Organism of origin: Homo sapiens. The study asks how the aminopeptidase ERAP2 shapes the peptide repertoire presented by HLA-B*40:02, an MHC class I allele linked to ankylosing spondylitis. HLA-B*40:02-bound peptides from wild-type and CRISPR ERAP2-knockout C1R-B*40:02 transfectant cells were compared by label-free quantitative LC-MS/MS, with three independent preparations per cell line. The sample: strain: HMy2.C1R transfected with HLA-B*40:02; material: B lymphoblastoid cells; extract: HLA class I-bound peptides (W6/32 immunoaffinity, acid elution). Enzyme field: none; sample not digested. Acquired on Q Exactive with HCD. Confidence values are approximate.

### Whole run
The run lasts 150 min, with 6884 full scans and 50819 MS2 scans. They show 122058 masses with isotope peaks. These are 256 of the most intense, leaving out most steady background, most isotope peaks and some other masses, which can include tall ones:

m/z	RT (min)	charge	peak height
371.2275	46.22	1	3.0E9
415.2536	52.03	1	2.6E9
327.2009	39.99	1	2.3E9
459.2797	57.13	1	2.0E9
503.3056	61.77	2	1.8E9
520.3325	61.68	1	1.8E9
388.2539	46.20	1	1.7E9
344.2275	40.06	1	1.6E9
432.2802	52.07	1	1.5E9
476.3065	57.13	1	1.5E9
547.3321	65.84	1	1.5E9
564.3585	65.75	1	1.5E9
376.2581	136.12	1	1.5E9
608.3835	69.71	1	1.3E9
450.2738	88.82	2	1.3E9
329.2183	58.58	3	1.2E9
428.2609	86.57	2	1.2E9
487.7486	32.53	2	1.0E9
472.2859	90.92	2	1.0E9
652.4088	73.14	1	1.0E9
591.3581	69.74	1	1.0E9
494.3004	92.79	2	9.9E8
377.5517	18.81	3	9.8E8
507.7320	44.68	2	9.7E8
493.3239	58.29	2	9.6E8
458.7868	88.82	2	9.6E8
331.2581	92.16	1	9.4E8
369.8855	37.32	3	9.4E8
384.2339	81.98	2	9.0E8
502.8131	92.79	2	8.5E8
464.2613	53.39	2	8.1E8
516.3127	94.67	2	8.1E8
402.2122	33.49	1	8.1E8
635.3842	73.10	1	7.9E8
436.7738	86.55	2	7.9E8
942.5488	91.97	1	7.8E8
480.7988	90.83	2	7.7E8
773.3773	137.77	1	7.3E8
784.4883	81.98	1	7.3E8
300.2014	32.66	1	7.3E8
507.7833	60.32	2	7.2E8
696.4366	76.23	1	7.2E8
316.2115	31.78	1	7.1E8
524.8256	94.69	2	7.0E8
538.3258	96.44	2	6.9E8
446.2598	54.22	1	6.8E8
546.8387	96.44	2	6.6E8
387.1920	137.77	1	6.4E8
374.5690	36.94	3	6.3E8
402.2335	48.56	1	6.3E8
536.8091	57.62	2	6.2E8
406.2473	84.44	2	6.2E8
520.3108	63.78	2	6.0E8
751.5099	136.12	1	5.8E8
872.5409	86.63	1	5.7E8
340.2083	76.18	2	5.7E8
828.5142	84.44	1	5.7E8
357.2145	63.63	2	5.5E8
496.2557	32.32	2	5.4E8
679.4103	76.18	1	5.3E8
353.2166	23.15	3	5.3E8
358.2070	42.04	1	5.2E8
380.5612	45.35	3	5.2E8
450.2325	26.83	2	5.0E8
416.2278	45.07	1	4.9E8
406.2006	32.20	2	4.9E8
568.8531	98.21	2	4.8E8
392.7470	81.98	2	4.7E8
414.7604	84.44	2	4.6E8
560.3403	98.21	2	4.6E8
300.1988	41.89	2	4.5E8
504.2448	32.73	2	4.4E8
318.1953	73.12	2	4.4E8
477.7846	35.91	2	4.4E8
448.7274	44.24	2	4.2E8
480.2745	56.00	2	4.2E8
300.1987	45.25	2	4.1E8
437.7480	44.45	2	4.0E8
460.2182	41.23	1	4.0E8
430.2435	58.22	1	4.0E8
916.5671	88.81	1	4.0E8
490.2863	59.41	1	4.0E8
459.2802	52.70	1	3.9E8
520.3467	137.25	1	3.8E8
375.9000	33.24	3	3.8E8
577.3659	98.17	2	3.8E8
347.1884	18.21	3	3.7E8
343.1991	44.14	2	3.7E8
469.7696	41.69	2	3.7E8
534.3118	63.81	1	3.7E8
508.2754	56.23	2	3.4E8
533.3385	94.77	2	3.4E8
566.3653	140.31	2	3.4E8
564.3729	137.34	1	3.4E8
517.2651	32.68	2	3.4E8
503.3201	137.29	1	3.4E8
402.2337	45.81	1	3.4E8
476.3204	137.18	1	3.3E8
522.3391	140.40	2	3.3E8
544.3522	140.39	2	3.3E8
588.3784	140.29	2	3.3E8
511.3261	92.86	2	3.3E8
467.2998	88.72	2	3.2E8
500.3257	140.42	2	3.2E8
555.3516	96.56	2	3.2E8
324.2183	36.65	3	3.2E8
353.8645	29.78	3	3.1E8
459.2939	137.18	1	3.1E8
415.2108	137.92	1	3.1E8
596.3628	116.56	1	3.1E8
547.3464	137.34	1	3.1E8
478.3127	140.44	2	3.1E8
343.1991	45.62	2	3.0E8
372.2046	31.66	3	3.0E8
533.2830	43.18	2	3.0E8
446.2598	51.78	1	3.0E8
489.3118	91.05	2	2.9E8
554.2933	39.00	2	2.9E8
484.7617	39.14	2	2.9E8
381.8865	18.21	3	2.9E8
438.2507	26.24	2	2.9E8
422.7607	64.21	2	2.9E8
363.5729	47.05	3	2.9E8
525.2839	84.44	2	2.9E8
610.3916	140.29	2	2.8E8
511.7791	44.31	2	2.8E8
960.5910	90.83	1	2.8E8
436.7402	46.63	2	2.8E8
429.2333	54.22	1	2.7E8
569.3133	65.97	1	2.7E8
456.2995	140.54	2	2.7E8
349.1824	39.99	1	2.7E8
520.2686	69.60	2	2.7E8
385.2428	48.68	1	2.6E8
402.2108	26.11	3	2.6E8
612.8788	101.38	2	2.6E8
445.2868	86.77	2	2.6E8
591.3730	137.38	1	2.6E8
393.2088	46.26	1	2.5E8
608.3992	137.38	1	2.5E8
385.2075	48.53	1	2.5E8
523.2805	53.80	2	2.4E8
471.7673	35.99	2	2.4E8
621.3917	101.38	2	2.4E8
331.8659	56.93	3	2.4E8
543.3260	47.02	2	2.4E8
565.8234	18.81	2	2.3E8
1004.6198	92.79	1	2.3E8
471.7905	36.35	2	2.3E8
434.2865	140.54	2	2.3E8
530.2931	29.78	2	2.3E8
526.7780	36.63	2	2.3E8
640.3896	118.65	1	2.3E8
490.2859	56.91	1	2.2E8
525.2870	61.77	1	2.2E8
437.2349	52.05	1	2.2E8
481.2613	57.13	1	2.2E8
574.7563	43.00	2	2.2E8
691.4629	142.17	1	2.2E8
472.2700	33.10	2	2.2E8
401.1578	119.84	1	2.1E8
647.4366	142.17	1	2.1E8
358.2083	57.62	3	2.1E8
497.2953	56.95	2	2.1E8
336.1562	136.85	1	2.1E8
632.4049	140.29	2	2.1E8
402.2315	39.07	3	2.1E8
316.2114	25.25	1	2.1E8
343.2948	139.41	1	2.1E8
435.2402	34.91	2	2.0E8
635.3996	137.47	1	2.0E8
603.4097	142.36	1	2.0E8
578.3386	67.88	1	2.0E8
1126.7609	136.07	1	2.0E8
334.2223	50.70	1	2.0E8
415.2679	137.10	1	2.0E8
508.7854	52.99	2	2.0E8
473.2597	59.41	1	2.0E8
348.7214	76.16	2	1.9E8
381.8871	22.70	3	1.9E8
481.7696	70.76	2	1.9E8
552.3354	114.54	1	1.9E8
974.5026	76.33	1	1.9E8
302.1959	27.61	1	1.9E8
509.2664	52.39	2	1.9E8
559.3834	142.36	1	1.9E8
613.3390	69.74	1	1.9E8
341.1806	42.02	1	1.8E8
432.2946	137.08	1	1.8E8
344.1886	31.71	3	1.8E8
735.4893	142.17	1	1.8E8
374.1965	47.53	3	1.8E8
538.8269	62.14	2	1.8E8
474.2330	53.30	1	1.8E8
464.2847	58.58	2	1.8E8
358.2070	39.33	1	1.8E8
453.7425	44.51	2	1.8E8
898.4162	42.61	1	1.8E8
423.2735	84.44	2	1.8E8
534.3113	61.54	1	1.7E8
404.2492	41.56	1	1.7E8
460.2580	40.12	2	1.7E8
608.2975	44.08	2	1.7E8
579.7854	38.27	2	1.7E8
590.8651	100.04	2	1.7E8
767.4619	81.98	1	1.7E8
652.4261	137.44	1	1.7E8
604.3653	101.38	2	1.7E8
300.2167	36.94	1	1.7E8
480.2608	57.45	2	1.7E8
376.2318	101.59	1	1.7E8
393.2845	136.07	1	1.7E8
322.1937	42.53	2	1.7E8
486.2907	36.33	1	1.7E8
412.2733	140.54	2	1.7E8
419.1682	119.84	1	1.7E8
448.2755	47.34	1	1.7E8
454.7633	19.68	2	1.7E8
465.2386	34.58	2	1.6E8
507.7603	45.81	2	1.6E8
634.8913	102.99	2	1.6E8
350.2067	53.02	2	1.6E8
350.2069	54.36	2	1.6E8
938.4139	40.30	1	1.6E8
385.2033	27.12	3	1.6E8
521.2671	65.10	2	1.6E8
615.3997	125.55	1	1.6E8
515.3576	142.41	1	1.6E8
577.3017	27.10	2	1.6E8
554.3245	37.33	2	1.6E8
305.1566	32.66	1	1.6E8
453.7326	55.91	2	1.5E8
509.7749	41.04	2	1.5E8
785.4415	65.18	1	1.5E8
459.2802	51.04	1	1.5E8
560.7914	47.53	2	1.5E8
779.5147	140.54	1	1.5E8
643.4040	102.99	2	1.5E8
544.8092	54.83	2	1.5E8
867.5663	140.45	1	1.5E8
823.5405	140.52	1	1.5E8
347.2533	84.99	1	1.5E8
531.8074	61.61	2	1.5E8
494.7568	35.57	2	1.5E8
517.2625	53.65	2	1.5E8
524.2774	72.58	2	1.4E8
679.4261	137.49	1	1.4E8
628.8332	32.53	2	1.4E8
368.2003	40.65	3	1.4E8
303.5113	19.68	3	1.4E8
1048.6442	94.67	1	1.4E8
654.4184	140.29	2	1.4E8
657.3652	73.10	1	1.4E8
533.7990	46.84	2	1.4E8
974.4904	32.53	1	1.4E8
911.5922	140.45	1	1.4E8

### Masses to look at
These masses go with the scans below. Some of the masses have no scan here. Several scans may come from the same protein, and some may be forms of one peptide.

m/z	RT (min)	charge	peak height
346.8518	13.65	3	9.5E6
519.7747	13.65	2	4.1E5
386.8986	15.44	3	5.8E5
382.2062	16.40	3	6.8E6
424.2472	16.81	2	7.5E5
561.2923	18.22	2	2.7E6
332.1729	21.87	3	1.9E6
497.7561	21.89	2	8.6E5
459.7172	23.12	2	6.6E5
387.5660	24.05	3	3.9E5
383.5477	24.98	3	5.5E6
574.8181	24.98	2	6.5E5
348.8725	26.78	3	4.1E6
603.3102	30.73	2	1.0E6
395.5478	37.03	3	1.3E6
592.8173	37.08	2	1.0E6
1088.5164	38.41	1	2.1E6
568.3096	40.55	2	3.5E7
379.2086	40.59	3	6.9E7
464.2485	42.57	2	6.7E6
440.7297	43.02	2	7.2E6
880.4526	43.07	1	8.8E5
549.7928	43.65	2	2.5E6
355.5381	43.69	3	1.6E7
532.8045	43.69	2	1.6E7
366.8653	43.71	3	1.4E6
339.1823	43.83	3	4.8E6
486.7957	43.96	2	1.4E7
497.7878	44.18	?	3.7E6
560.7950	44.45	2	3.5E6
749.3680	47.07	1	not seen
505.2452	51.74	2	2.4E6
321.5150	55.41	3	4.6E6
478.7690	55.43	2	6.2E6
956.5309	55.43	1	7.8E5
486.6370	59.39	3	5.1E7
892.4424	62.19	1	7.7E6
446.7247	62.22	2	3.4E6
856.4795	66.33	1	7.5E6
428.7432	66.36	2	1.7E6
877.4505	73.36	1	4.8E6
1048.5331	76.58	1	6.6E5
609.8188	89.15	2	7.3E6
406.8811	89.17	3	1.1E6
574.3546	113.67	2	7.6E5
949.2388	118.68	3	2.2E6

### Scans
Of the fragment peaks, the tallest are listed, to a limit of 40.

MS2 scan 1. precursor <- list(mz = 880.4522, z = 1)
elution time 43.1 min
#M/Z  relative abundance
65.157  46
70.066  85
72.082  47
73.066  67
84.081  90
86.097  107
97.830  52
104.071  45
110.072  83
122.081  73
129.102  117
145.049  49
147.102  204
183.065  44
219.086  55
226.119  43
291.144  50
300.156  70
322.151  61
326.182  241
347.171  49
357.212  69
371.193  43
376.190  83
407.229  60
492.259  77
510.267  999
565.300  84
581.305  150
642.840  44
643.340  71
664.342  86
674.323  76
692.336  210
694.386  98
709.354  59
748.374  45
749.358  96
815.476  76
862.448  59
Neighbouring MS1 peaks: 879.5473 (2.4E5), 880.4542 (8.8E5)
Identified fragments: 326.18 = y3; 510.27 = y5; 581.31 = y6; 694.39 = y7; 300.16 = b3; 371.19 = b4; 692.34 = b7; 749.36 = b8; 492.26 = y5-H2O; 674.32 = b7-H2O; 664.34 = a7; 862.45 = precursor-H2O; 322.15 = int(PSH); 70.07 = imm. P; 86.10 = imm. L/I; 110.07 = imm. H
Call: GELAPSHGL (firm, 99%)
Source protein: ATP-binding cassette sub-family C member 4 (ABCC4, O15439)

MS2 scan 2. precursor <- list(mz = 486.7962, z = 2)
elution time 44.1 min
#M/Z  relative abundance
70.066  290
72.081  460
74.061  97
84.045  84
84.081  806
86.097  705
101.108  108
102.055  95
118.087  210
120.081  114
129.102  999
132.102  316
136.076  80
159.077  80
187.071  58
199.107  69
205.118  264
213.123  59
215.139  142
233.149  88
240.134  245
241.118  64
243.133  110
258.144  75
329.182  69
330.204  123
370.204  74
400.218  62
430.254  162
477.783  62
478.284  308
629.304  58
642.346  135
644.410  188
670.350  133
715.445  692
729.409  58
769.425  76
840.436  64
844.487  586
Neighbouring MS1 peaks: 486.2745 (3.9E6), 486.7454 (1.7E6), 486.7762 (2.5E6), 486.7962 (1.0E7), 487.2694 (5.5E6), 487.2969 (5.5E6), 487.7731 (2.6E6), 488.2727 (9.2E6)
Identified fragments: 132.10 = y1; 233.15 = y2; 644.41 = y6; 715.45 = y7; 844.49 = y8; 258.14 = b2; 329.18 = b3; 215.14 = y2-H2O; 240.13 = b2-H2O; 241.12 = b2-NH3; 101.11 = a1; 478.28 = precursor-NH3(2+); 159.08 = int(GT); 72.08 = imm. V; 74.06 = imm. T; 84.05 = imm. E-H2O; 84.08 = imm. K-NH3; 86.10 = imm. L/I; 102.06 = imm. E
Call: KEAVRVGTL (tentative, 60%); else KEAGSIVRL (speculative, 30%)
More than one sequence is compatible with the scan.

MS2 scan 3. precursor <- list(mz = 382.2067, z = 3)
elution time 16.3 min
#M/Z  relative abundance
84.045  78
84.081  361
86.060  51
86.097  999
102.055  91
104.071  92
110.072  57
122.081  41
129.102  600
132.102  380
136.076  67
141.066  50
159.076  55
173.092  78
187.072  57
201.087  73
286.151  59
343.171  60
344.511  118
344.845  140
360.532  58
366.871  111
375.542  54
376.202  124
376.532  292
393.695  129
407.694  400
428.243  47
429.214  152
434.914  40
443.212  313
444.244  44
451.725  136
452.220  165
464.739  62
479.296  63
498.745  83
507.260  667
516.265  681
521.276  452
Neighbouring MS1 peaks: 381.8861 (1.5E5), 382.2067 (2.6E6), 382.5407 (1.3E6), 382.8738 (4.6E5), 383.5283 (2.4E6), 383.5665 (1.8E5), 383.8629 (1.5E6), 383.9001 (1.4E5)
Identified fragments: 132.10 = y1; 286.15 = b2; 343.17 = b5(2+); 407.69 = b6(2+); 443.21 = b7(2+); 507.26 = b8(2+); 498.75 = b8-NH3(2+); 376.20 = precursor-H2O(3+); 376.53 = precursor-NH3(3+); 173.09 = int(EA-CO); 201.09 = int(EA); 84.05 = imm. E-H2O; 84.08 = imm. K-NH3; 86.10 = imm. L/I; 102.06 = imm. E
Call: RERENEAKL (firm, 99%)
Source protein: Bridging integrator 3 (BIN3, Q9NQY0)

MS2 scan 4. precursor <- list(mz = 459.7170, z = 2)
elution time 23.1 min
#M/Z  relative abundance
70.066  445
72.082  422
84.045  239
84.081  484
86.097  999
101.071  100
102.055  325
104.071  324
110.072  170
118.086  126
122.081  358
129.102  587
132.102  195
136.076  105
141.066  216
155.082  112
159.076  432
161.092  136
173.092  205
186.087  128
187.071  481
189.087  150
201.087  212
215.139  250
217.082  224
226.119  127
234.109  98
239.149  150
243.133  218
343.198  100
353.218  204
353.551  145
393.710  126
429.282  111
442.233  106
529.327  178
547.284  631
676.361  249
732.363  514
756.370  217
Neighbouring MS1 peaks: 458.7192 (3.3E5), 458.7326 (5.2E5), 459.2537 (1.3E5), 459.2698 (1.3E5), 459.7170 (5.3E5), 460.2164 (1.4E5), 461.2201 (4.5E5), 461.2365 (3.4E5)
Identified fragments: 132.10 = y1; 547.28 = y5; 732.36 = y7; 187.07 = b2; 159.08 = a2; 84.05 = imm. E-H2O; 86.10 = imm. L/I; 101.07 = imm. Q; 102.06 = imm. E
Call: GEGQGDRSL (tentative, 60%)
Source protein: AMP deaminase 2 (AMPD2, Q01433), if the peptide is right

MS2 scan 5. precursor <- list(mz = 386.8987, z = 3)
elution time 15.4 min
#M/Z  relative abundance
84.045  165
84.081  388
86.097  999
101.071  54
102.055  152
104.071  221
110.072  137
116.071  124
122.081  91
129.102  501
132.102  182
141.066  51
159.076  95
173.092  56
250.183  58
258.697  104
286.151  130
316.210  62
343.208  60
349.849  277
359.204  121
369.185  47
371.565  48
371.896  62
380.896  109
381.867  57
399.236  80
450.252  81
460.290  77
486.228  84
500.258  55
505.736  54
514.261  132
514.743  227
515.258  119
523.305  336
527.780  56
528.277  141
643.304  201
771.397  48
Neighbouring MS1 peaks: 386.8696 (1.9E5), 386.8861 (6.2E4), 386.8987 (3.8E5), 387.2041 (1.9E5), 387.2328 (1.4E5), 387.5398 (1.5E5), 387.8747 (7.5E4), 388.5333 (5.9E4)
Identified fragments: 132.10 = y1; 258.70 = y4(2+); 316.21 = y5(2+); 286.15 = b2; 399.24 = b3; 528.28 = b4; 643.30 = b5; 771.40 = b6; 450.25 = b7(2+); 250.18 = y4-NH3(2+); 380.90 = precursor-H2O(3+); 84.05 = imm. E-H2O; 84.08 = imm. K-NH3; 86.10 = imm. L/I; 102.06 = imm. E
Call: RELEDKKKI (firm, 99%)
Source protein: Coiled-coil domain-containing protein 77 (CCDC77, Q9BR77)

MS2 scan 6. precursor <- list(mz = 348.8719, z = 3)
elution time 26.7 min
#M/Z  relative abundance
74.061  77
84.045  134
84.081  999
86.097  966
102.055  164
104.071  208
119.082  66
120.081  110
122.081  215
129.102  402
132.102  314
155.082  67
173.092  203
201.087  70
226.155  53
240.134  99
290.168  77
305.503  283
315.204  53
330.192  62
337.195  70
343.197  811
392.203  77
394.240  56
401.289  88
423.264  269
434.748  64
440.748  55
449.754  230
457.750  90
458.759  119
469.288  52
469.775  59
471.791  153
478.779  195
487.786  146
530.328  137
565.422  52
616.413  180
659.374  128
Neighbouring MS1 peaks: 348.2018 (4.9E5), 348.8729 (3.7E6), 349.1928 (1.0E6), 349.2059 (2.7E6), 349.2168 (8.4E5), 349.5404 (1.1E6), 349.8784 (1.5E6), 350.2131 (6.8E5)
Identified fragments: 132.10 = y1; 401.29 = y3; 530.33 = y4; 659.37 = y5; 330.19 = y5(2+); 394.24 = y6(2+); 458.76 = y7(2+); 449.75 = y7-H2O(2+); 240.13 = b2-H2O; 392.20 = b6-NH3(2+); 343.20 = precursor-NH3(3+); 84.05 = imm. E-H2O; 84.08 = imm. K-NH3; 86.10 = imm. L/I; 102.06 = imm. E
Call: KEKEERLL (firm, 99%)
Source protein: Biorientation of chromosomes in cell division protein 1-like 1 (BOD1L1, Q8NFC6)

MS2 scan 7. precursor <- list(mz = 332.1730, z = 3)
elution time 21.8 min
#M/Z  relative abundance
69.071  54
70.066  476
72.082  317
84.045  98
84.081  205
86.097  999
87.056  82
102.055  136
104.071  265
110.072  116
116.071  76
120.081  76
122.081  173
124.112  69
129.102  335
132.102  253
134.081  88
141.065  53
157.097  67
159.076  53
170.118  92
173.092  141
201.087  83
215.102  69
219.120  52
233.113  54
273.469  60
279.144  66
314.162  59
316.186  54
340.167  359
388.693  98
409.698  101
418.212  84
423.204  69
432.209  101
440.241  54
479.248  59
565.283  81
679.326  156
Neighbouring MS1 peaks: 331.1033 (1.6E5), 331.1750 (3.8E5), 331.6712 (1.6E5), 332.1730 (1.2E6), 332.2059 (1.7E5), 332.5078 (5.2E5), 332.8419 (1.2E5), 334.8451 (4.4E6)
Identified fragments: 132.10 = y1; 316.19 = y3; 201.09 = b2; 565.28 = b5; 679.33 = b6; 340.17 = b6(2+); 388.69 = b7(2+); 432.21 = b8(2+); 423.20 = b8-H2O(2+); 173.09 = a2; 479.25 = int(ARHN); 70.07 = imm. P; 84.05 = imm. E-H2O; 86.10 = imm. L/I; 87.06 = imm. N; 102.06 = imm. E; 110.07 = imm. H
Call: AEARHNPSI (firm, 99%)
Source protein: E3 ubiquitin-protein ligase RNF19A (RNF19A, Q9NV58)

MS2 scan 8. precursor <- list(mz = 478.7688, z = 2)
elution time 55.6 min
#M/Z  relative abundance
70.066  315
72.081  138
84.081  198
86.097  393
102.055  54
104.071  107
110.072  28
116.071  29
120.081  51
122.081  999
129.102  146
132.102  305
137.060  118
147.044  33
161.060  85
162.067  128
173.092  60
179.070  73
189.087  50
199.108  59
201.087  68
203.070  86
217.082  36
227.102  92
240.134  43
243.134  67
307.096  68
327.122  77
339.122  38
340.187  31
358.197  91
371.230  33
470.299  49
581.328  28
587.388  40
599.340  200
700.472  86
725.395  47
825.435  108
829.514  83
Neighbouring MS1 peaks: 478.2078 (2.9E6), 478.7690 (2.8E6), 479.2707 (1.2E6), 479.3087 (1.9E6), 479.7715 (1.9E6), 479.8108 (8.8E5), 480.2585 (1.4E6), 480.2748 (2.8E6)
Identified fragments: 132.10 = y1; 358.20 = y3; 371.23 = b3; 470.30 = b4; 599.34 = b5; 825.44 = b7; 243.13 = y2-H2O; 340.19 = y3-H2O; 240.13 = b2-H2O; 581.33 = b5-H2O; 70.07 = imm. P; 72.08 = imm. V; 84.08 = imm. K-NH3; 86.10 = imm. L/I; 102.06 = imm. E
Call: KEIVEPEL (firm, 98%)
Source protein: Cytoskeleton-associated protein 5 (CKAP5, Q14008)

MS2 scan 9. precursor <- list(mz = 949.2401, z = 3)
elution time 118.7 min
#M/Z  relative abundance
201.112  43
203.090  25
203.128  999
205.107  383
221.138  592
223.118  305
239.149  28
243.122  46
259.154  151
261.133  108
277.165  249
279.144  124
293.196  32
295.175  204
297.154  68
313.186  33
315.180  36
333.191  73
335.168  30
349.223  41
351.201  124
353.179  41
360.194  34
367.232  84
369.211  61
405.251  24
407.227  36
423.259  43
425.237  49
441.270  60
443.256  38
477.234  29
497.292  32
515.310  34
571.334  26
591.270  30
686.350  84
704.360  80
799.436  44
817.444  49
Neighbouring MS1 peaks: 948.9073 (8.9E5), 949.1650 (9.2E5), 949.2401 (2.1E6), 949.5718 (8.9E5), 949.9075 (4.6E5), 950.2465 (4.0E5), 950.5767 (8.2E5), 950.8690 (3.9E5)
Identified fragments: no ion series assigned
Call: no peptide assigned

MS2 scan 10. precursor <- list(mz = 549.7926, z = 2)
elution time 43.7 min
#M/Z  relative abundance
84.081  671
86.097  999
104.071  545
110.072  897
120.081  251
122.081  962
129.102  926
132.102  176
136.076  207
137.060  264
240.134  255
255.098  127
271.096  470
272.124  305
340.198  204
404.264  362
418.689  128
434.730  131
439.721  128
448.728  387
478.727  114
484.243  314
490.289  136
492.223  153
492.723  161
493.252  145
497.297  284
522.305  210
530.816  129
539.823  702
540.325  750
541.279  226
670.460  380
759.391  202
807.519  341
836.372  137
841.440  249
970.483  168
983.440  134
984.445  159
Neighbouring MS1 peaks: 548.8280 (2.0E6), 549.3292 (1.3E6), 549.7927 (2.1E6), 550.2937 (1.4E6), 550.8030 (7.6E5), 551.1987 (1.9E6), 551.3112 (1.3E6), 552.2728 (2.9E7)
Identified fragments: 132.10 = y1; 340.20 = y3; 841.44 = y8; 970.48 = y9; 759.39 = b7; 448.73 = b8(2+); 484.24 = b9(2+); 240.13 = b2-H2O; 439.72 = b8-H2O(2+); 541.28 = precursor-NH3(2+); 84.08 = imm. K-NH3; 86.10 = imm. L/I; 110.07 = imm. H
Call: KETADITHAL (firm, 99%)
Source protein: Rab3 GTPase-activating protein catalytic subunit (RAB3GAP1, Q15042)

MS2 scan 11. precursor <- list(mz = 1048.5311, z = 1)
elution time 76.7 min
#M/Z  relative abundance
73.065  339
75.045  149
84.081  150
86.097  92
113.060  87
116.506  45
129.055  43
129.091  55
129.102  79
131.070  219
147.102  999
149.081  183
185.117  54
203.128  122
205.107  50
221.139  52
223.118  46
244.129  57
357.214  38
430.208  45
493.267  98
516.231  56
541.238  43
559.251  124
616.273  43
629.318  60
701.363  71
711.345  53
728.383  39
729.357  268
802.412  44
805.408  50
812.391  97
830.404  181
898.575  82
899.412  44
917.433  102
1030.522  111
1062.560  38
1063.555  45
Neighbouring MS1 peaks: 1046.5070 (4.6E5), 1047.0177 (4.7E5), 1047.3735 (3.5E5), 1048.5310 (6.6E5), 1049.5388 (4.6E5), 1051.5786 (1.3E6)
Identified fragments: 805.41 = y7; 244.13 = b2; 430.21 = b3; 559.25 = b4; 616.27 = b5; 729.36 = b6; 830.40 = b7; 917.43 = b8; 541.24 = b4-H2O; 711.35 = b6-H2O; 812.39 = b7-H2O; 701.36 = a6; 802.41 = a7; 1030.52 = precursor-H2O; 84.08 = imm. K-NH3; 86.10 = imm. L/I
Call: KDWEGLTSL (firm, 99%)
Source protein: Putative STAG3-like protein 1 (STAG3L1, P0CL83) (or a close relative)

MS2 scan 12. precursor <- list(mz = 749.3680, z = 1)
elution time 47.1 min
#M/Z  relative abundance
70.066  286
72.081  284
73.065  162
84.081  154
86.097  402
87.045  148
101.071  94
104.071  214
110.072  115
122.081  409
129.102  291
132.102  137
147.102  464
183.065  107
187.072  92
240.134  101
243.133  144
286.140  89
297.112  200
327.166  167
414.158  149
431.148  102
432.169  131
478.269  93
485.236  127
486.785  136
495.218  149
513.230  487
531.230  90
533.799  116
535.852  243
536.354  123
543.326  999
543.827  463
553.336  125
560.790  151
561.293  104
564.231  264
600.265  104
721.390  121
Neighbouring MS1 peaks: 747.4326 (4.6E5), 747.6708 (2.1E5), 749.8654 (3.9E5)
Identified fragments: 132.10 = y1; 187.07 = b2; 432.17 = b5; 414.16 = b5-H2O; 513.23 = b6-H2O; 600.27 = b7-H2O; 72.08 = imm. V; 86.10 = imm. L/I
Call: GESGTVSL (good, 90%)
Source protein: E3 ubiquitin-protein ligase RNF19A (RNF19A, Q9NV58)

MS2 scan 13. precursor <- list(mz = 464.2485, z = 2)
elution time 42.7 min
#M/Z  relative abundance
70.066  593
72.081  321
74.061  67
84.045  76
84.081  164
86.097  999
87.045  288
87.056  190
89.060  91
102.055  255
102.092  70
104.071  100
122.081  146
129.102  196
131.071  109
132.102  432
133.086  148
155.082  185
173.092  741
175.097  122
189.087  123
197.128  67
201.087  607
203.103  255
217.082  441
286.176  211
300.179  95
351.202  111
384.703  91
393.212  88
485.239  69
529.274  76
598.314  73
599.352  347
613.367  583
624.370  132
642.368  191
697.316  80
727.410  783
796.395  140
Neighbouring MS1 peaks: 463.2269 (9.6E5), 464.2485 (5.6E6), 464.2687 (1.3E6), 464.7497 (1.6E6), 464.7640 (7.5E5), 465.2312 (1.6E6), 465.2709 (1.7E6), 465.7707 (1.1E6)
Identified fragments: 132.10 = y1; 613.37 = y5; 727.41 = y6; 201.09 = b2; 796.40 = b7; 173.09 = a2; 70.07 = imm. P; 72.08 = imm. V; 84.05 = imm. E-H2O; 86.10 = imm. L/I; 87.06 = imm. N; 102.06 = imm. E
Call: AENPREVL (firm, 99%)
Source protein: Splicing factor 3A subunit 1 (SF3A1, Q15459)

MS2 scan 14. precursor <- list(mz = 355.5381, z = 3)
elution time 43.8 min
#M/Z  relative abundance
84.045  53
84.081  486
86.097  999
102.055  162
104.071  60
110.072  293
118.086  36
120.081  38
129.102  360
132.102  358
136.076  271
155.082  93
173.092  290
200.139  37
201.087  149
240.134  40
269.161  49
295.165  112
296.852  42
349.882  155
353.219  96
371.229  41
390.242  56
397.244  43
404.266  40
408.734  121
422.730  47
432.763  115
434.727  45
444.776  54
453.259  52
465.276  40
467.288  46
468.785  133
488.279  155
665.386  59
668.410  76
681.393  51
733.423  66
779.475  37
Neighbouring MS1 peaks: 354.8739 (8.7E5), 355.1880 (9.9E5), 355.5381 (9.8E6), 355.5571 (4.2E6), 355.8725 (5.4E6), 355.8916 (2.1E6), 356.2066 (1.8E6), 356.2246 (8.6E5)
Identified fragments: 132.10 = y1; 295.17 = y2; 665.39 = y5; 397.24 = y6(2+); 432.76 = y7(2+); 201.09 = b2; 488.28 = y8-H2O(2+); 173.09 = a2; 200.14 = int(AK); 353.22 = int(EKI-H2O); 371.23 = int(EKI); 84.05 = imm. E-H2O; 84.08 = imm. K-NH3; 86.10 = imm. L/I; 102.06 = imm. E; 136.08 = imm. Y
Call: AEAKEKIYL (firm, 99%)
Source protein: Leucine--tRNA ligase, cytoplasmic (LARS1, Q9P2J5)

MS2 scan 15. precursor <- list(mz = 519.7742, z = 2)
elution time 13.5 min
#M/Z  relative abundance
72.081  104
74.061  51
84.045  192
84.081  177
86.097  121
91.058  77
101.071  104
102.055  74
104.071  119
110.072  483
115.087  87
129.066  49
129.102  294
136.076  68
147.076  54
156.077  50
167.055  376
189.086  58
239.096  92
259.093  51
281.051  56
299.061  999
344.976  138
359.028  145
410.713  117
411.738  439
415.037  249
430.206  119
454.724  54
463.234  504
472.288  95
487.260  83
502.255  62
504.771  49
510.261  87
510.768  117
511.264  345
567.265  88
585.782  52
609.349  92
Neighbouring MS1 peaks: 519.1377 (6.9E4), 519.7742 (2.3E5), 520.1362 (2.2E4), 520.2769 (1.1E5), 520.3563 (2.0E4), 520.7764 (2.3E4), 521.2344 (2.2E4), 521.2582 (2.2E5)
Identified fragments: 472.29 = y4; 609.35 = y5; 411.74 = y7(2+); 430.21 = b4; 567.27 = b5; 410.71 = b7(2+); 189.09 = a2; 510.77 = precursor-H2O(2+); 511.26 = precursor-NH3(2+); 84.05 = imm. E-H2O; 86.10 = imm. L/I; 102.06 = imm. E; 110.07 = imm. H
Call: SEGRHPRSL (firm, 98%)
Source protein: Protein C1orf43 (C1orf43, Q9BWL3)

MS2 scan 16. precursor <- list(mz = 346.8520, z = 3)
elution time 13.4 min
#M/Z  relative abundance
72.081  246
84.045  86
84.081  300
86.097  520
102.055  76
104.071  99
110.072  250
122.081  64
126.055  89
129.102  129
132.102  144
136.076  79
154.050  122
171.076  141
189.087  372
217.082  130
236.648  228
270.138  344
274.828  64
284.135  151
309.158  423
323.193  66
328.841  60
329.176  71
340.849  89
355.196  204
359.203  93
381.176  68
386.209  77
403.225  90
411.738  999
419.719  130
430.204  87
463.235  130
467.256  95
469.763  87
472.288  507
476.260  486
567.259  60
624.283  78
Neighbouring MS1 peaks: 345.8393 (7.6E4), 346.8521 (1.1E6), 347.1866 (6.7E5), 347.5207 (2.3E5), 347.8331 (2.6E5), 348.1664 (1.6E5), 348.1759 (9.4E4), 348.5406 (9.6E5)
Same neutral mass as scan 15, in a different charge state and at about the same time. Shared peaks include that scan's b4, b5, y4 and y7(2+).
Identified fragments: 132.10 = y1; 472.29 = y4; 236.65 = y4(2+); 411.74 = y7(2+); 274.83 = y7(3+); 476.26 = y8(2+); 217.08 = b2; 430.20 = b4; 567.26 = b5; 284.14 = b5(2+); 403.23 = y7-NH3(2+); 467.26 = y8-H2O(2+); 189.09 = a2; 340.85 = precursor-H2O(3+); 84.05 = imm. E-H2O; 86.10 = imm. L/I; 102.06 = imm. E; 110.07 = imm. H
Call: SEGRHPRSL (firm, 99%)
Source protein: Protein C1orf43 (C1orf43, Q9BWL3)

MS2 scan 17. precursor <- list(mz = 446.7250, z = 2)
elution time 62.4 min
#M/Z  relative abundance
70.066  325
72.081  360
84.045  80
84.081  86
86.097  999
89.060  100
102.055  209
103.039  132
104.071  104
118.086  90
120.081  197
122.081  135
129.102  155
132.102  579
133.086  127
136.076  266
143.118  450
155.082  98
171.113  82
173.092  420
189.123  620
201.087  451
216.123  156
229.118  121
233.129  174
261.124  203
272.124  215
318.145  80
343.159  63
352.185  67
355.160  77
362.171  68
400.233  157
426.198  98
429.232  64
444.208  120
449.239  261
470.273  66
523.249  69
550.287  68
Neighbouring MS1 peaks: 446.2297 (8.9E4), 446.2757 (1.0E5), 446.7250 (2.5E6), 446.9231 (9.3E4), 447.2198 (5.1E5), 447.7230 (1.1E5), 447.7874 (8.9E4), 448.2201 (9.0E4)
Identified fragments: 132.10 = y1; 189.12 = y2; 352.19 = y3; 449.24 = y4; 550.29 = y5; 201.09 = b2; 272.12 = b3; 343.16 = b4; 444.21 = b5; 171.11 = y2-H2O; 426.20 = b5-H2O; 523.25 = b6-H2O; 173.09 = a2; 233.13 = int(PY-CO); 261.12 = int(PY); 318.15 = int(PYG); 362.17 = int(TPY); 70.07 = imm. P; 84.05 = imm. E-H2O; 86.10 = imm. L/I; 102.06 = imm. E; 136.08 = imm. Y
Call: AEAATPYGI (firm, 99%)
Source protein: Splicing factor 3B subunit 1 (SF3B1, O75533)

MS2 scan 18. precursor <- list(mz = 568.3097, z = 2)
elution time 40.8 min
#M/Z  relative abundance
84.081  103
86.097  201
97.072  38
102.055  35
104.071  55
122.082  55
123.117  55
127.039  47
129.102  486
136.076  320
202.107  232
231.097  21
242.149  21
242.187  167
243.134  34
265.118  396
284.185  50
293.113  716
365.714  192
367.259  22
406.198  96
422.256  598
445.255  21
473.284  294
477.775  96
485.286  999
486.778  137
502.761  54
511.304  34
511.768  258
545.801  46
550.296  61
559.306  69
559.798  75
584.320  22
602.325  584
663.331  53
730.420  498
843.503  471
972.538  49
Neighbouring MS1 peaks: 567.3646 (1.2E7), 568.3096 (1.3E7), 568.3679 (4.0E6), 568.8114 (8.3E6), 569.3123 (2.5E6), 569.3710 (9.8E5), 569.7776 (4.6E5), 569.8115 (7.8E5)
Identified fragments: 473.28 = y4; 602.33 = y5; 730.42 = y6; 365.71 = y6(2+); 843.50 = y7; 422.26 = y7(2+); 972.54 = y8; 486.78 = y8(2+); 293.11 = b2; 406.20 = b3; 663.33 = b5; 502.76 = b8(2+); 242.15 = y2-H2O; 243.13 = y2-NH3; 584.32 = y5-H2O; 477.78 = y8-H2O(2+); 265.12 = a2; 559.31 = precursor-H2O(2+); 559.80 = precursor-NH3(2+); 242.19 = int(LK); 84.08 = imm. K-NH3; 86.10 = imm. L/I; 102.06 = imm. E; 136.08 = imm. Y
Call: YELKEGRQI (firm, 99%)
Source protein: Proteasome subunit beta type-3 (PSMB3, P49720)

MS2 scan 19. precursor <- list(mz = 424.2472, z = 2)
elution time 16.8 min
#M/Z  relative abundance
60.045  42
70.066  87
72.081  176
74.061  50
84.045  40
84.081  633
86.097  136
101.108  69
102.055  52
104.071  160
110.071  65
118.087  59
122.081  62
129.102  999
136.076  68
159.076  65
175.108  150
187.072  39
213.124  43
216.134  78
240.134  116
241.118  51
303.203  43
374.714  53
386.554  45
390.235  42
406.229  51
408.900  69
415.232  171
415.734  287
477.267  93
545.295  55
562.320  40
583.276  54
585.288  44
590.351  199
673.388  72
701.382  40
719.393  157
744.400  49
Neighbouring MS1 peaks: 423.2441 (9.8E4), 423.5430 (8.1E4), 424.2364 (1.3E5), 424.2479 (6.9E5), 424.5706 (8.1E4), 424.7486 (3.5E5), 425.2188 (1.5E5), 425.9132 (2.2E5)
Identified fragments: 118.09 = y1; 175.11 = y2; 303.20 = y3; 390.24 = y4; 477.27 = y5; 590.35 = y6; 719.39 = y7; 545.30 = b5; 673.39 = b6; 701.38 = y7-H2O; 240.13 = b2-H2O; 241.12 = b2-NH3; 101.11 = a1; 415.73 = precursor-NH3(2+); 60.05 = imm. S; 72.08 = imm. V; 84.05 = imm. E-H2O; 84.08 = imm. K-NH3; 86.10 = imm. L/I; 102.06 = imm. E
Call: KELSSKGV (firm, 99%)
Source protein: Thymidylate synthase (TYMS, P04818)

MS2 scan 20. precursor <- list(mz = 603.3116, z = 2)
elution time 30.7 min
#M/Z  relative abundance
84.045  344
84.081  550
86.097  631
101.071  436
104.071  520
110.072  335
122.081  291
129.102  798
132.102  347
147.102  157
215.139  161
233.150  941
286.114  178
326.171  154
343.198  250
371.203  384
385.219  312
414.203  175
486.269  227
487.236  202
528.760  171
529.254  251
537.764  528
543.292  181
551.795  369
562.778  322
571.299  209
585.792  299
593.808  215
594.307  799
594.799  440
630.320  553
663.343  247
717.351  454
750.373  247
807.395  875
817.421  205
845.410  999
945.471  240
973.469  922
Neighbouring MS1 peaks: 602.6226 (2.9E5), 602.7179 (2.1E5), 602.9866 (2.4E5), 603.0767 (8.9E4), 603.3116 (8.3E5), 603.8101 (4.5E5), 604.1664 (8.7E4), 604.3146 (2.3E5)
Identified fragments: 132.10 = y1; 233.15 = y2; 385.22 = b3; 486.27 = b4; 543.29 = b5; 630.32 = b6; 717.35 = b7; 845.41 = b8; 973.47 = b9; 487.24 = b9(2+); 537.76 = b10(2+); 215.14 = y2-H2O; 343.20 = y3-H2O; 414.20 = b8-H2O(2+); 528.76 = b10-H2O(2+); 529.25 = b10-NH3(2+); 817.42 = a8; 945.47 = a9; 594.31 = precursor-H2O(2+); 594.80 = precursor-NH3(2+); 84.05 = imm. E-H2O; 86.10 = imm. L/I; 101.07 = imm. Q
Call: REVTGSSQQTL (firm, 99%)
Source protein: Transmembrane channel-like protein 6 (TMC6, Q7Z403)

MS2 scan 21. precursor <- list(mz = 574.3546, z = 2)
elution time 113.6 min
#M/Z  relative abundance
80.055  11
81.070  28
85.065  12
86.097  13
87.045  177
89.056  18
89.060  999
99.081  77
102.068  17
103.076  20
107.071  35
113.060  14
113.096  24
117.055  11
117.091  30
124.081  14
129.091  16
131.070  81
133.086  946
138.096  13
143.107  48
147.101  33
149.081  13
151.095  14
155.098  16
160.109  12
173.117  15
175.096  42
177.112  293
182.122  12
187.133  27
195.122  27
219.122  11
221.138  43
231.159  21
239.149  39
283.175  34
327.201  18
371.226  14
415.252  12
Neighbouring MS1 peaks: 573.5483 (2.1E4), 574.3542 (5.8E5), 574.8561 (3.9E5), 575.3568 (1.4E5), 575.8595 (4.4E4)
Identified fragments: no ion series assigned
Call: unknown

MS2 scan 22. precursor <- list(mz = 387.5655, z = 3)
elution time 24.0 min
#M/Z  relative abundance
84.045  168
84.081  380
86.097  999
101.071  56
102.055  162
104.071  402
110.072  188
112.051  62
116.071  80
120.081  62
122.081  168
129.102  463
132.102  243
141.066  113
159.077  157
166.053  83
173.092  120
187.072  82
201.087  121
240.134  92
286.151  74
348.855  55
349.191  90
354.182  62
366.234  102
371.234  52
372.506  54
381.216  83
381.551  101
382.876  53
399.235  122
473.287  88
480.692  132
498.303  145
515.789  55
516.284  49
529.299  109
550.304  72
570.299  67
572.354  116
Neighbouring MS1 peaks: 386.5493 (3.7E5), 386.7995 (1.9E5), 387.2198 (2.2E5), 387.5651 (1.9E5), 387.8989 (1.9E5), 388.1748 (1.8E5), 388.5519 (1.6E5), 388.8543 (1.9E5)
Identified fragments: 166.05 = y1; 550.30 = y4; 286.15 = b2; 399.24 = b3; 498.30 = b4; 366.23 = precursor-CH4SO(3+); 84.05 = imm. E-H2O; 84.08 = imm. K-NH3; 86.10 = imm. L/I; 101.07 = imm. Q; 102.06 = imm. E
Call: RELVLKQKM[+15.9949] (firm, 99%)
Source protein: TRAF3-interacting JNK-activating modulator (TRAF3IP3, Q9Y228)

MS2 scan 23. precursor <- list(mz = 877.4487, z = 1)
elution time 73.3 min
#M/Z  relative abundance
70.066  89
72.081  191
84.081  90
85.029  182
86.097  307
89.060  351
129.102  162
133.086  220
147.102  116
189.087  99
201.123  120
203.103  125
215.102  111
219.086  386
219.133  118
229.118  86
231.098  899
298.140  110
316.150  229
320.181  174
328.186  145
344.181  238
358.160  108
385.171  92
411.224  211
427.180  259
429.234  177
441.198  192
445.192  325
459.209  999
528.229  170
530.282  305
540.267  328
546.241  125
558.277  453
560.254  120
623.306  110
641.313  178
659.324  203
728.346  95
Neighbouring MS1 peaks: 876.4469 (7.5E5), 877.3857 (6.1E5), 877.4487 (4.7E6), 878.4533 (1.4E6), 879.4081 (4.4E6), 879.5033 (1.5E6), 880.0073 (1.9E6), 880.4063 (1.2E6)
Identified fragments: 219.13 = y2; 320.18 = y3; 231.10 = b2; 344.18 = b3; 459.21 = b4; 558.28 = b5; 659.32 = b6; 201.12 = y2-H2O; 441.20 = b4-H2O; 540.27 = b5-H2O; 641.31 = b6-H2O; 728.35 = b7-H2O; 203.10 = a2; 530.28 = a5; 189.09 = int(TS); 215.10 = int(DV); 229.12 = int(ID); 298.14 = int(DVT-H2O); 316.15 = int(DVT); 328.19 = int(IDV); 358.16 = int(EID); 429.23 = int(IDVT); 72.08 = imm. V; 86.10 = imm. L/I
Call: TEIDVTSL (firm, 99%)
Source protein: S-adenosylhomocysteine hydrolase-like protein 1 (AHCYL1, O43865)

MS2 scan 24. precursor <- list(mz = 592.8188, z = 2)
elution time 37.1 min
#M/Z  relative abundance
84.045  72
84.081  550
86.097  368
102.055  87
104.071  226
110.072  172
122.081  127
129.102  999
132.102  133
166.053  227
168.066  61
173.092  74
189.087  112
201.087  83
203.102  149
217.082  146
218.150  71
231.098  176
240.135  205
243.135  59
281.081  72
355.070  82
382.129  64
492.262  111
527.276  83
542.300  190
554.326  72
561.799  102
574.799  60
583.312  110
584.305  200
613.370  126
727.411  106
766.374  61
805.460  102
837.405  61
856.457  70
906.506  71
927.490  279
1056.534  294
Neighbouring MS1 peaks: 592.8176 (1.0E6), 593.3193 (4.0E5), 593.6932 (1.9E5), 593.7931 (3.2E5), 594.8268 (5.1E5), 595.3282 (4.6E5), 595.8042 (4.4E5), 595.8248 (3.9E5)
Against scan 13, this peptide measures about 257.14 Da heavier. Recurring here: scan 13's y1, y5 and y6.
Identified fragments: 132.10 = y1; 613.37 = y5; 727.41 = y6; 856.46 = y7; 927.49 = y8; 1056.53 = y9; 527.28 = b9(2+); 240.14 = b2-H2O; 584.31 = precursor-NH3(2+); 84.05 = imm. E-H2O; 84.08 = imm. K-NH3; 86.10 = imm. L/I; 102.06 = imm. E
Call: KEAENPREVL (firm, 99%)
Source protein: Splicing factor 3A subunit 1 (SF3A1, Q15459)

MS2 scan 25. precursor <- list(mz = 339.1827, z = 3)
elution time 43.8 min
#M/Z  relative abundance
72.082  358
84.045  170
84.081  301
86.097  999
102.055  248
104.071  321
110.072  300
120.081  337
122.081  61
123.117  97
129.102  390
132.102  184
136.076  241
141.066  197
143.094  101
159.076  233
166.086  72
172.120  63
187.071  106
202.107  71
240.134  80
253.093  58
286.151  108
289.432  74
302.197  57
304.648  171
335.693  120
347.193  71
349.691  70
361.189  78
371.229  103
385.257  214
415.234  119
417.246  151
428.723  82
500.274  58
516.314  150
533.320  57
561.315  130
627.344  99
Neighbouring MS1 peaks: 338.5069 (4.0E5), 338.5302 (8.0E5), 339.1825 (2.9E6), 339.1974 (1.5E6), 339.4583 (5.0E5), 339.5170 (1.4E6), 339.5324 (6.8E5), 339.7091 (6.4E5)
Identified fragments: 132.10 = y1; 415.23 = y7(2+); 187.07 = b2; 304.65 = b6(2+); 361.19 = b7(2+); 159.08 = a2; 84.05 = imm. E-H2O; 86.10 = imm. L/I; 102.06 = imm. E; 110.07 = imm. H; 136.08 = imm. Y
Call: GEHAGRIYL (good, 95%)
Source protein: Enhancer of mRNA-decapping protein 3 (EDC3, Q96F86)

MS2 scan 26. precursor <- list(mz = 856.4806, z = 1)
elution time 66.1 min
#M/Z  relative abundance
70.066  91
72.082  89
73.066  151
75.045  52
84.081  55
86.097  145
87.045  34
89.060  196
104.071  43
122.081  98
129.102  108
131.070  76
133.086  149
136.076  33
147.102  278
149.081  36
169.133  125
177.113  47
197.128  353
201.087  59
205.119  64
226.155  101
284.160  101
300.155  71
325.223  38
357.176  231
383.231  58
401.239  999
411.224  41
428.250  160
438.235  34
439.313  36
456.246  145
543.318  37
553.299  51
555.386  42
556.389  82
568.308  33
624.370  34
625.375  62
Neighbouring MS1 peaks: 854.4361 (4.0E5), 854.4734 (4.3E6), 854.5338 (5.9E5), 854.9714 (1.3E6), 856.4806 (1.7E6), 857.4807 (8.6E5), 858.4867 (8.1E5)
Identified fragments: 205.12 = y2; 401.24 = y4; 201.09 = b2; 300.16 = b3; 357.18 = b4; 456.25 = b5; 553.30 = b6; 383.23 = y4-H2O; 438.24 = b5-H2O; 428.25 = a5; 169.13 = int(VP-CO); 197.13 = int(VP); 284.16 = int(PVS); 70.07 = imm. P; 72.08 = imm. V
Call: AEVGVPVSV (firm, 99%)
Source protein: PAN2-PAN3 deadenylation complex catalytic subunit PAN2 (PAN2, Q504Q3)

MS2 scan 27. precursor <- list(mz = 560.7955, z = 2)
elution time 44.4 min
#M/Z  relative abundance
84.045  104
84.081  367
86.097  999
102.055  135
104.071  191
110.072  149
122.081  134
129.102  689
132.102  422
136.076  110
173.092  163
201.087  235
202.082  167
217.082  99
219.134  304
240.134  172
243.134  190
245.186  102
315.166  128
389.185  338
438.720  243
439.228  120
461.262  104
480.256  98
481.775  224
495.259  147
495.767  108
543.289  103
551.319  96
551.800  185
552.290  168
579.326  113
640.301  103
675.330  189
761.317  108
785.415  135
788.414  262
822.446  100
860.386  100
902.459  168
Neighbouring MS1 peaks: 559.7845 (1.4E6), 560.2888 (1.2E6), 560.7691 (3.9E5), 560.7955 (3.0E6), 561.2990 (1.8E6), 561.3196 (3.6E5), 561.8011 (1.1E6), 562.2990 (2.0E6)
Identified fragments: 132.10 = y1; 219.13 = y2; 675.33 = b7; 788.41 = b8; 902.46 = b9; 315.17 = y3-H2O; 240.13 = b2-H2O; 84.05 = imm. E-H2O; 84.08 = imm. K-NH3; 86.10 = imm. L/I; 102.06 = imm. E
Call: KETSATGINSL (good, 90%)
Source protein: E3 ubiquitin-protein ligase TRIM13 (TRIM13, O60858)

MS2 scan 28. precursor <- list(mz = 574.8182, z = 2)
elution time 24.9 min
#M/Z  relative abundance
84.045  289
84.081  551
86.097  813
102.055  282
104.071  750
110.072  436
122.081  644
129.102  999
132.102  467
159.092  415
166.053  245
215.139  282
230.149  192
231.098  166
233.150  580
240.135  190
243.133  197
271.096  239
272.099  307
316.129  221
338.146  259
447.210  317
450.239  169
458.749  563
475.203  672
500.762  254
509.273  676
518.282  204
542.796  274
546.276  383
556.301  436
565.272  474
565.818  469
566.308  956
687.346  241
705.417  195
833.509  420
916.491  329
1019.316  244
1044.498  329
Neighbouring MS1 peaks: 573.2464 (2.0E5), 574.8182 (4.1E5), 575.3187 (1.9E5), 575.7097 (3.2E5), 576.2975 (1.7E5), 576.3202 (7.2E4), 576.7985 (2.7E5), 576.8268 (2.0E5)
Identified fragments: 132.10 = y1; 233.15 = y2; 705.42 = y6; 833.51 = y7; 316.13 = b2; 687.35 = b5; 916.49 = b7; 458.75 = b7(2+); 509.27 = b8(2+); 215.14 = y2-H2O; 450.24 = b7-NH3(2+); 500.76 = b8-NH3(2+); 565.82 = precursor-H2O(2+); 566.31 = precursor-NH3(2+); 230.15 = int(TK); 84.05 = imm. E-H2O; 84.08 = imm. K-NH3; 86.10 = imm. L/I; 102.06 = imm. E; 159.09 = imm. W
Call: WEKKDTKTL (firm, 99%)
Source protein: Intermembrane lipid transfer protein VPS13A (VPS13A, Q96RL7)

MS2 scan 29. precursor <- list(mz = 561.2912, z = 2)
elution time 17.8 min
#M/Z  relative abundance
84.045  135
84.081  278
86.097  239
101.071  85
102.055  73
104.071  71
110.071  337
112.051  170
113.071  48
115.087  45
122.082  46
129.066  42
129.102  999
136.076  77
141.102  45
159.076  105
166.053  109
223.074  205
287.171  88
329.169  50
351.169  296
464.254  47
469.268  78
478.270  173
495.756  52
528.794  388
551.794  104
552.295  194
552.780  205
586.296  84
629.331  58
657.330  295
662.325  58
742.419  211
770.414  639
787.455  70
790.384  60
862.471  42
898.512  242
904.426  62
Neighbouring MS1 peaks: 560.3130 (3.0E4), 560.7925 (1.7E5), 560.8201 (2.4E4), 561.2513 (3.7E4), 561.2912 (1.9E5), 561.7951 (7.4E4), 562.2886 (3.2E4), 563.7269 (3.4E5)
Identified fragments: 662.33 = b5; 790.38 = b6; 904.43 = b7; 552.78 = precursor-NH3(2+); 84.05 = imm. E-H2O; 84.08 = imm. K-NH3; 101.07 = imm. Q; 102.06 = imm. E
Call: REFTQQNKA (good, 90%)
Source protein: Acetyl-CoA carboxylase 1 (ACACA, Q13085)
Probably mixed in: RETAQAIKGM[+15.9949], 2+, precursor 560.79. Ions: 166.05 = y1; 223.07 = y2; 351.17 = y3; 464.25 = y4; 586.30 = b5; 657.33 = b6; 770.41 = b7; 898.51 = b8

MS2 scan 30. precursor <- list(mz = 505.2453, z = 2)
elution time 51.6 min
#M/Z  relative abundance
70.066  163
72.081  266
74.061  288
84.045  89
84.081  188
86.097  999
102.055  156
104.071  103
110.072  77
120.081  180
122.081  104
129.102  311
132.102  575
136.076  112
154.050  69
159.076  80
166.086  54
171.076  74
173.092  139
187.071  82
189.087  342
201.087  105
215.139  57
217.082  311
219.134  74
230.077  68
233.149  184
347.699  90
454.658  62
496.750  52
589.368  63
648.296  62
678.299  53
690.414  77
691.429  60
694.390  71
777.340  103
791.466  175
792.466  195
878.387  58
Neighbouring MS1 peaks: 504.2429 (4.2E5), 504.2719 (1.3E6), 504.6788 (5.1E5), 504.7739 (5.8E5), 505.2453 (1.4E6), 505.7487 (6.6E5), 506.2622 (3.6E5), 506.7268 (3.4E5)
Identified fragments: 132.10 = y1; 233.15 = y2; 201.09 = b2; 648.30 = b6; 777.34 = b7; 878.39 = b8; 215.14 = y2-H2O; 173.09 = a2; 74.06 = imm. T; 84.05 = imm. E-H2O; 84.08 = imm. K-NH3; 86.10 = imm. L/I; 102.06 = imm. E; 120.08 = imm. F
Call: AEKGFDETL (firm, 98%)
Source protein: Serine/threonine-protein kinase mTOR (MTOR, P42345)

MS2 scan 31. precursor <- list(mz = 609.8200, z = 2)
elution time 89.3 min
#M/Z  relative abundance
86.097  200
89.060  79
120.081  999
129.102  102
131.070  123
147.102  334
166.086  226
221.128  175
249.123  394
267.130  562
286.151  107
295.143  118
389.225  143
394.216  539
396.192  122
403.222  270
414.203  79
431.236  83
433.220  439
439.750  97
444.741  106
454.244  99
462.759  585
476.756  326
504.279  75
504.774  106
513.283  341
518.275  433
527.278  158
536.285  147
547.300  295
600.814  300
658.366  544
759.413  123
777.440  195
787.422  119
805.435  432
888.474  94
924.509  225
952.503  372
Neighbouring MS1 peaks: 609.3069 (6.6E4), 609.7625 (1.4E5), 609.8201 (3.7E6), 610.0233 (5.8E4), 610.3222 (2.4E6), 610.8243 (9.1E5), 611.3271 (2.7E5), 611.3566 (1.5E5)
Identified fragments: 166.09 = y1; 414.20 = y3; 286.15 = b2; 433.22 = b3; 658.37 = b5; 805.44 = b6; 403.22 = b6(2+); 952.50 = b7; 476.76 = b7(2+); 527.28 = b8(2+); 249.12 = y2-H2O; 396.19 = y3-H2O; 787.42 = b6-H2O; 394.22 = b6-H2O(2+); 518.28 = b8-H2O(2+); 777.44 = a6; 924.51 = a7; 600.81 = precursor-H2O(2+); 295.14 = int(FF); 120.08 = imm. F
Call: REFPKFFTF (firm, 99%)
Source protein: Acetyl-CoA carboxylase 1 (ACACA, Q13085)

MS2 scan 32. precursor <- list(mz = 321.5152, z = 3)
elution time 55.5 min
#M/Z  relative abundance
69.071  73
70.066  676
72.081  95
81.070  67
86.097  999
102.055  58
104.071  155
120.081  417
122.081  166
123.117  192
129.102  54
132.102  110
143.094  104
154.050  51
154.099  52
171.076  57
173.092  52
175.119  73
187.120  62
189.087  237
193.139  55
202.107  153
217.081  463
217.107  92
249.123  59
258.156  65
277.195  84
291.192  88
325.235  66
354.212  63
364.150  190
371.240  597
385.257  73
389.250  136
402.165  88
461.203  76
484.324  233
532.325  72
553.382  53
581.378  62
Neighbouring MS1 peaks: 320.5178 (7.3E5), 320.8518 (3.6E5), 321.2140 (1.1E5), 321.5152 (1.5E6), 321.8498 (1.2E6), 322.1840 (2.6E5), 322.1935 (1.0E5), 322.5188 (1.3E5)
Identified fragments: 132.10 = y1; 389.25 = y3; 217.08 = b2; 364.15 = b3; 461.20 = b4; 371.24 = y3-H2O; 484.32 = y4-H2O; 581.38 = y5-H2O; 291.19 = y5-H2O(2+); 189.09 = a2; 258.16 = int(RT); 70.07 = imm. P; 86.10 = imm. L/I; 102.06 = imm. E; 120.08 = imm. F
Call: SEFPIRTL (firm, 99%)
Source protein: Cytoskeleton-associated protein 5 (CKAP5, Q14008)

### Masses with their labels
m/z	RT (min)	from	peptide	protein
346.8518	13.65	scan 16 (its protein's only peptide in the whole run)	SEGRHPRSL	C1orf43 (rests on one peptide)
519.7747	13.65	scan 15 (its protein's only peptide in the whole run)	SEGRHPRSL	C1orf43 (rests on one peptide)
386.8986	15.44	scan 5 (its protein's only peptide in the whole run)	RELEDKKKI	CCDC77 (rests on one peptide)
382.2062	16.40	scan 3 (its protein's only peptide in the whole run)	RERENEAKL	BIN3 (rests on one peptide)
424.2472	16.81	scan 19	KELSSKGV	TYMS
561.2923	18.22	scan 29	REFTQQNKA	ACACA
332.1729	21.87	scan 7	AEARHNPSI	RNF19A
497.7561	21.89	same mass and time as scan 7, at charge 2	AEARHNPSI	RNF19A
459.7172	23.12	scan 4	GEGQGDRSL (uncertain)	AMPD2, if the peptide is right
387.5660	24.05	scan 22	RELVLKQKM[+15.9949]	TRAF3IP3
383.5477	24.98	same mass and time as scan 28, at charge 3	WEKKDTKTL	VPS13A
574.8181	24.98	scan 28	WEKKDTKTL	VPS13A
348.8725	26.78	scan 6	KEKEERLL	BOD1L1
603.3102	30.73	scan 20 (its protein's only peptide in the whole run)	REVTGSSQQTL	TMC6 (rests on one peptide)
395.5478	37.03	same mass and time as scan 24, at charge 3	KEAENPREVL	SF3A1
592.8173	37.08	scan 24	KEAENPREVL	SF3A1
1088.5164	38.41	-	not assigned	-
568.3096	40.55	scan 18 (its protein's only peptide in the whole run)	YELKEGRQI	PSMB3 (rests on one peptide)
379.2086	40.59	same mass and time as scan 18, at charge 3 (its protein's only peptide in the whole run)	YELKEGRQI	PSMB3 (rests on one peptide)
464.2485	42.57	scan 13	AENPREVL	SF3A1
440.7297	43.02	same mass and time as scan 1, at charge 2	GELAPSHGL	ABCC4
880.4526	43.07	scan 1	GELAPSHGL	ABCC4
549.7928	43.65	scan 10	KETADITHAL	RAB3GAP1
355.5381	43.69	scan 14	AEAKEKIYL	LARS1
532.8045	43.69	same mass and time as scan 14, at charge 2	AEAKEKIYL	LARS1
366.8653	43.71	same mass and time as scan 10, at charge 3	KETADITHAL	RAB3GAP1
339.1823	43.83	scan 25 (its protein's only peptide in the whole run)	GEHAGRIYL	EDC3 (rests on one peptide)
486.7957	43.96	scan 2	KEAVRVGTL (uncertain)	-
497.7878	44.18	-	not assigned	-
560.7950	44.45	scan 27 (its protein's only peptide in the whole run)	KETSATGINSL	TRIM13 (rests on one peptide)
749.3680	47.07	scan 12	GESGTVSL	RNF19A
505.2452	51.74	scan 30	AEKGFDETL	MTOR
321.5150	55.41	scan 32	SEFPIRTL	CKAP5
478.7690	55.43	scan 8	KEIVEPEL	CKAP5
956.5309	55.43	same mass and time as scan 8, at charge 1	KEIVEPEL	CKAP5
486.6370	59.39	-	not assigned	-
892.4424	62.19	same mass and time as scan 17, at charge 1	AEAATPYGI	SF3B1
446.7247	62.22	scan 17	AEAATPYGI	SF3B1
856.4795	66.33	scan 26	AEVGVPVSV	PAN2
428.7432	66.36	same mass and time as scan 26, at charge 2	AEVGVPVSV	PAN2
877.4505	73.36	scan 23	TEIDVTSL	AHCYL1
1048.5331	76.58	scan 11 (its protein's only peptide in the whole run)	KDWEGLTSL	STAG3L1 (or a close relative) (rests on one peptide)
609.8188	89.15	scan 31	REFPKFFTF	ACACA
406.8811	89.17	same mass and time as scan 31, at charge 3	REFPKFFTF	ACACA
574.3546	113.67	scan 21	not assigned	-
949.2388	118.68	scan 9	not assigned	-

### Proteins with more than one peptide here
- Scans 7 and 12: 2 peptides of E3 ubiquitin-protein ligase RNF19A (RNF19A, Q9NV58). These scans cover residues 495-503 and 577-584 of its 838 residues.
- Scans 8 and 32: 2 peptides of Cytoskeleton-associated protein 5 (CKAP5, Q14008). These scans cover residues 580-587 and 1753-1760 of its 2032 residues.
- Scans 13 and 24: 2 peptides of Splicing factor 3A subunit 1 (SF3A1, Q15459). These scans cover residues 231-240 of its 793 residues.
- Scans 29 and 31: 2 peptides of Acetyl-CoA carboxylase 1 (ACACA, Q13085). These scans cover residues 1309-1317 and 1350-1358 of its 2346 residues.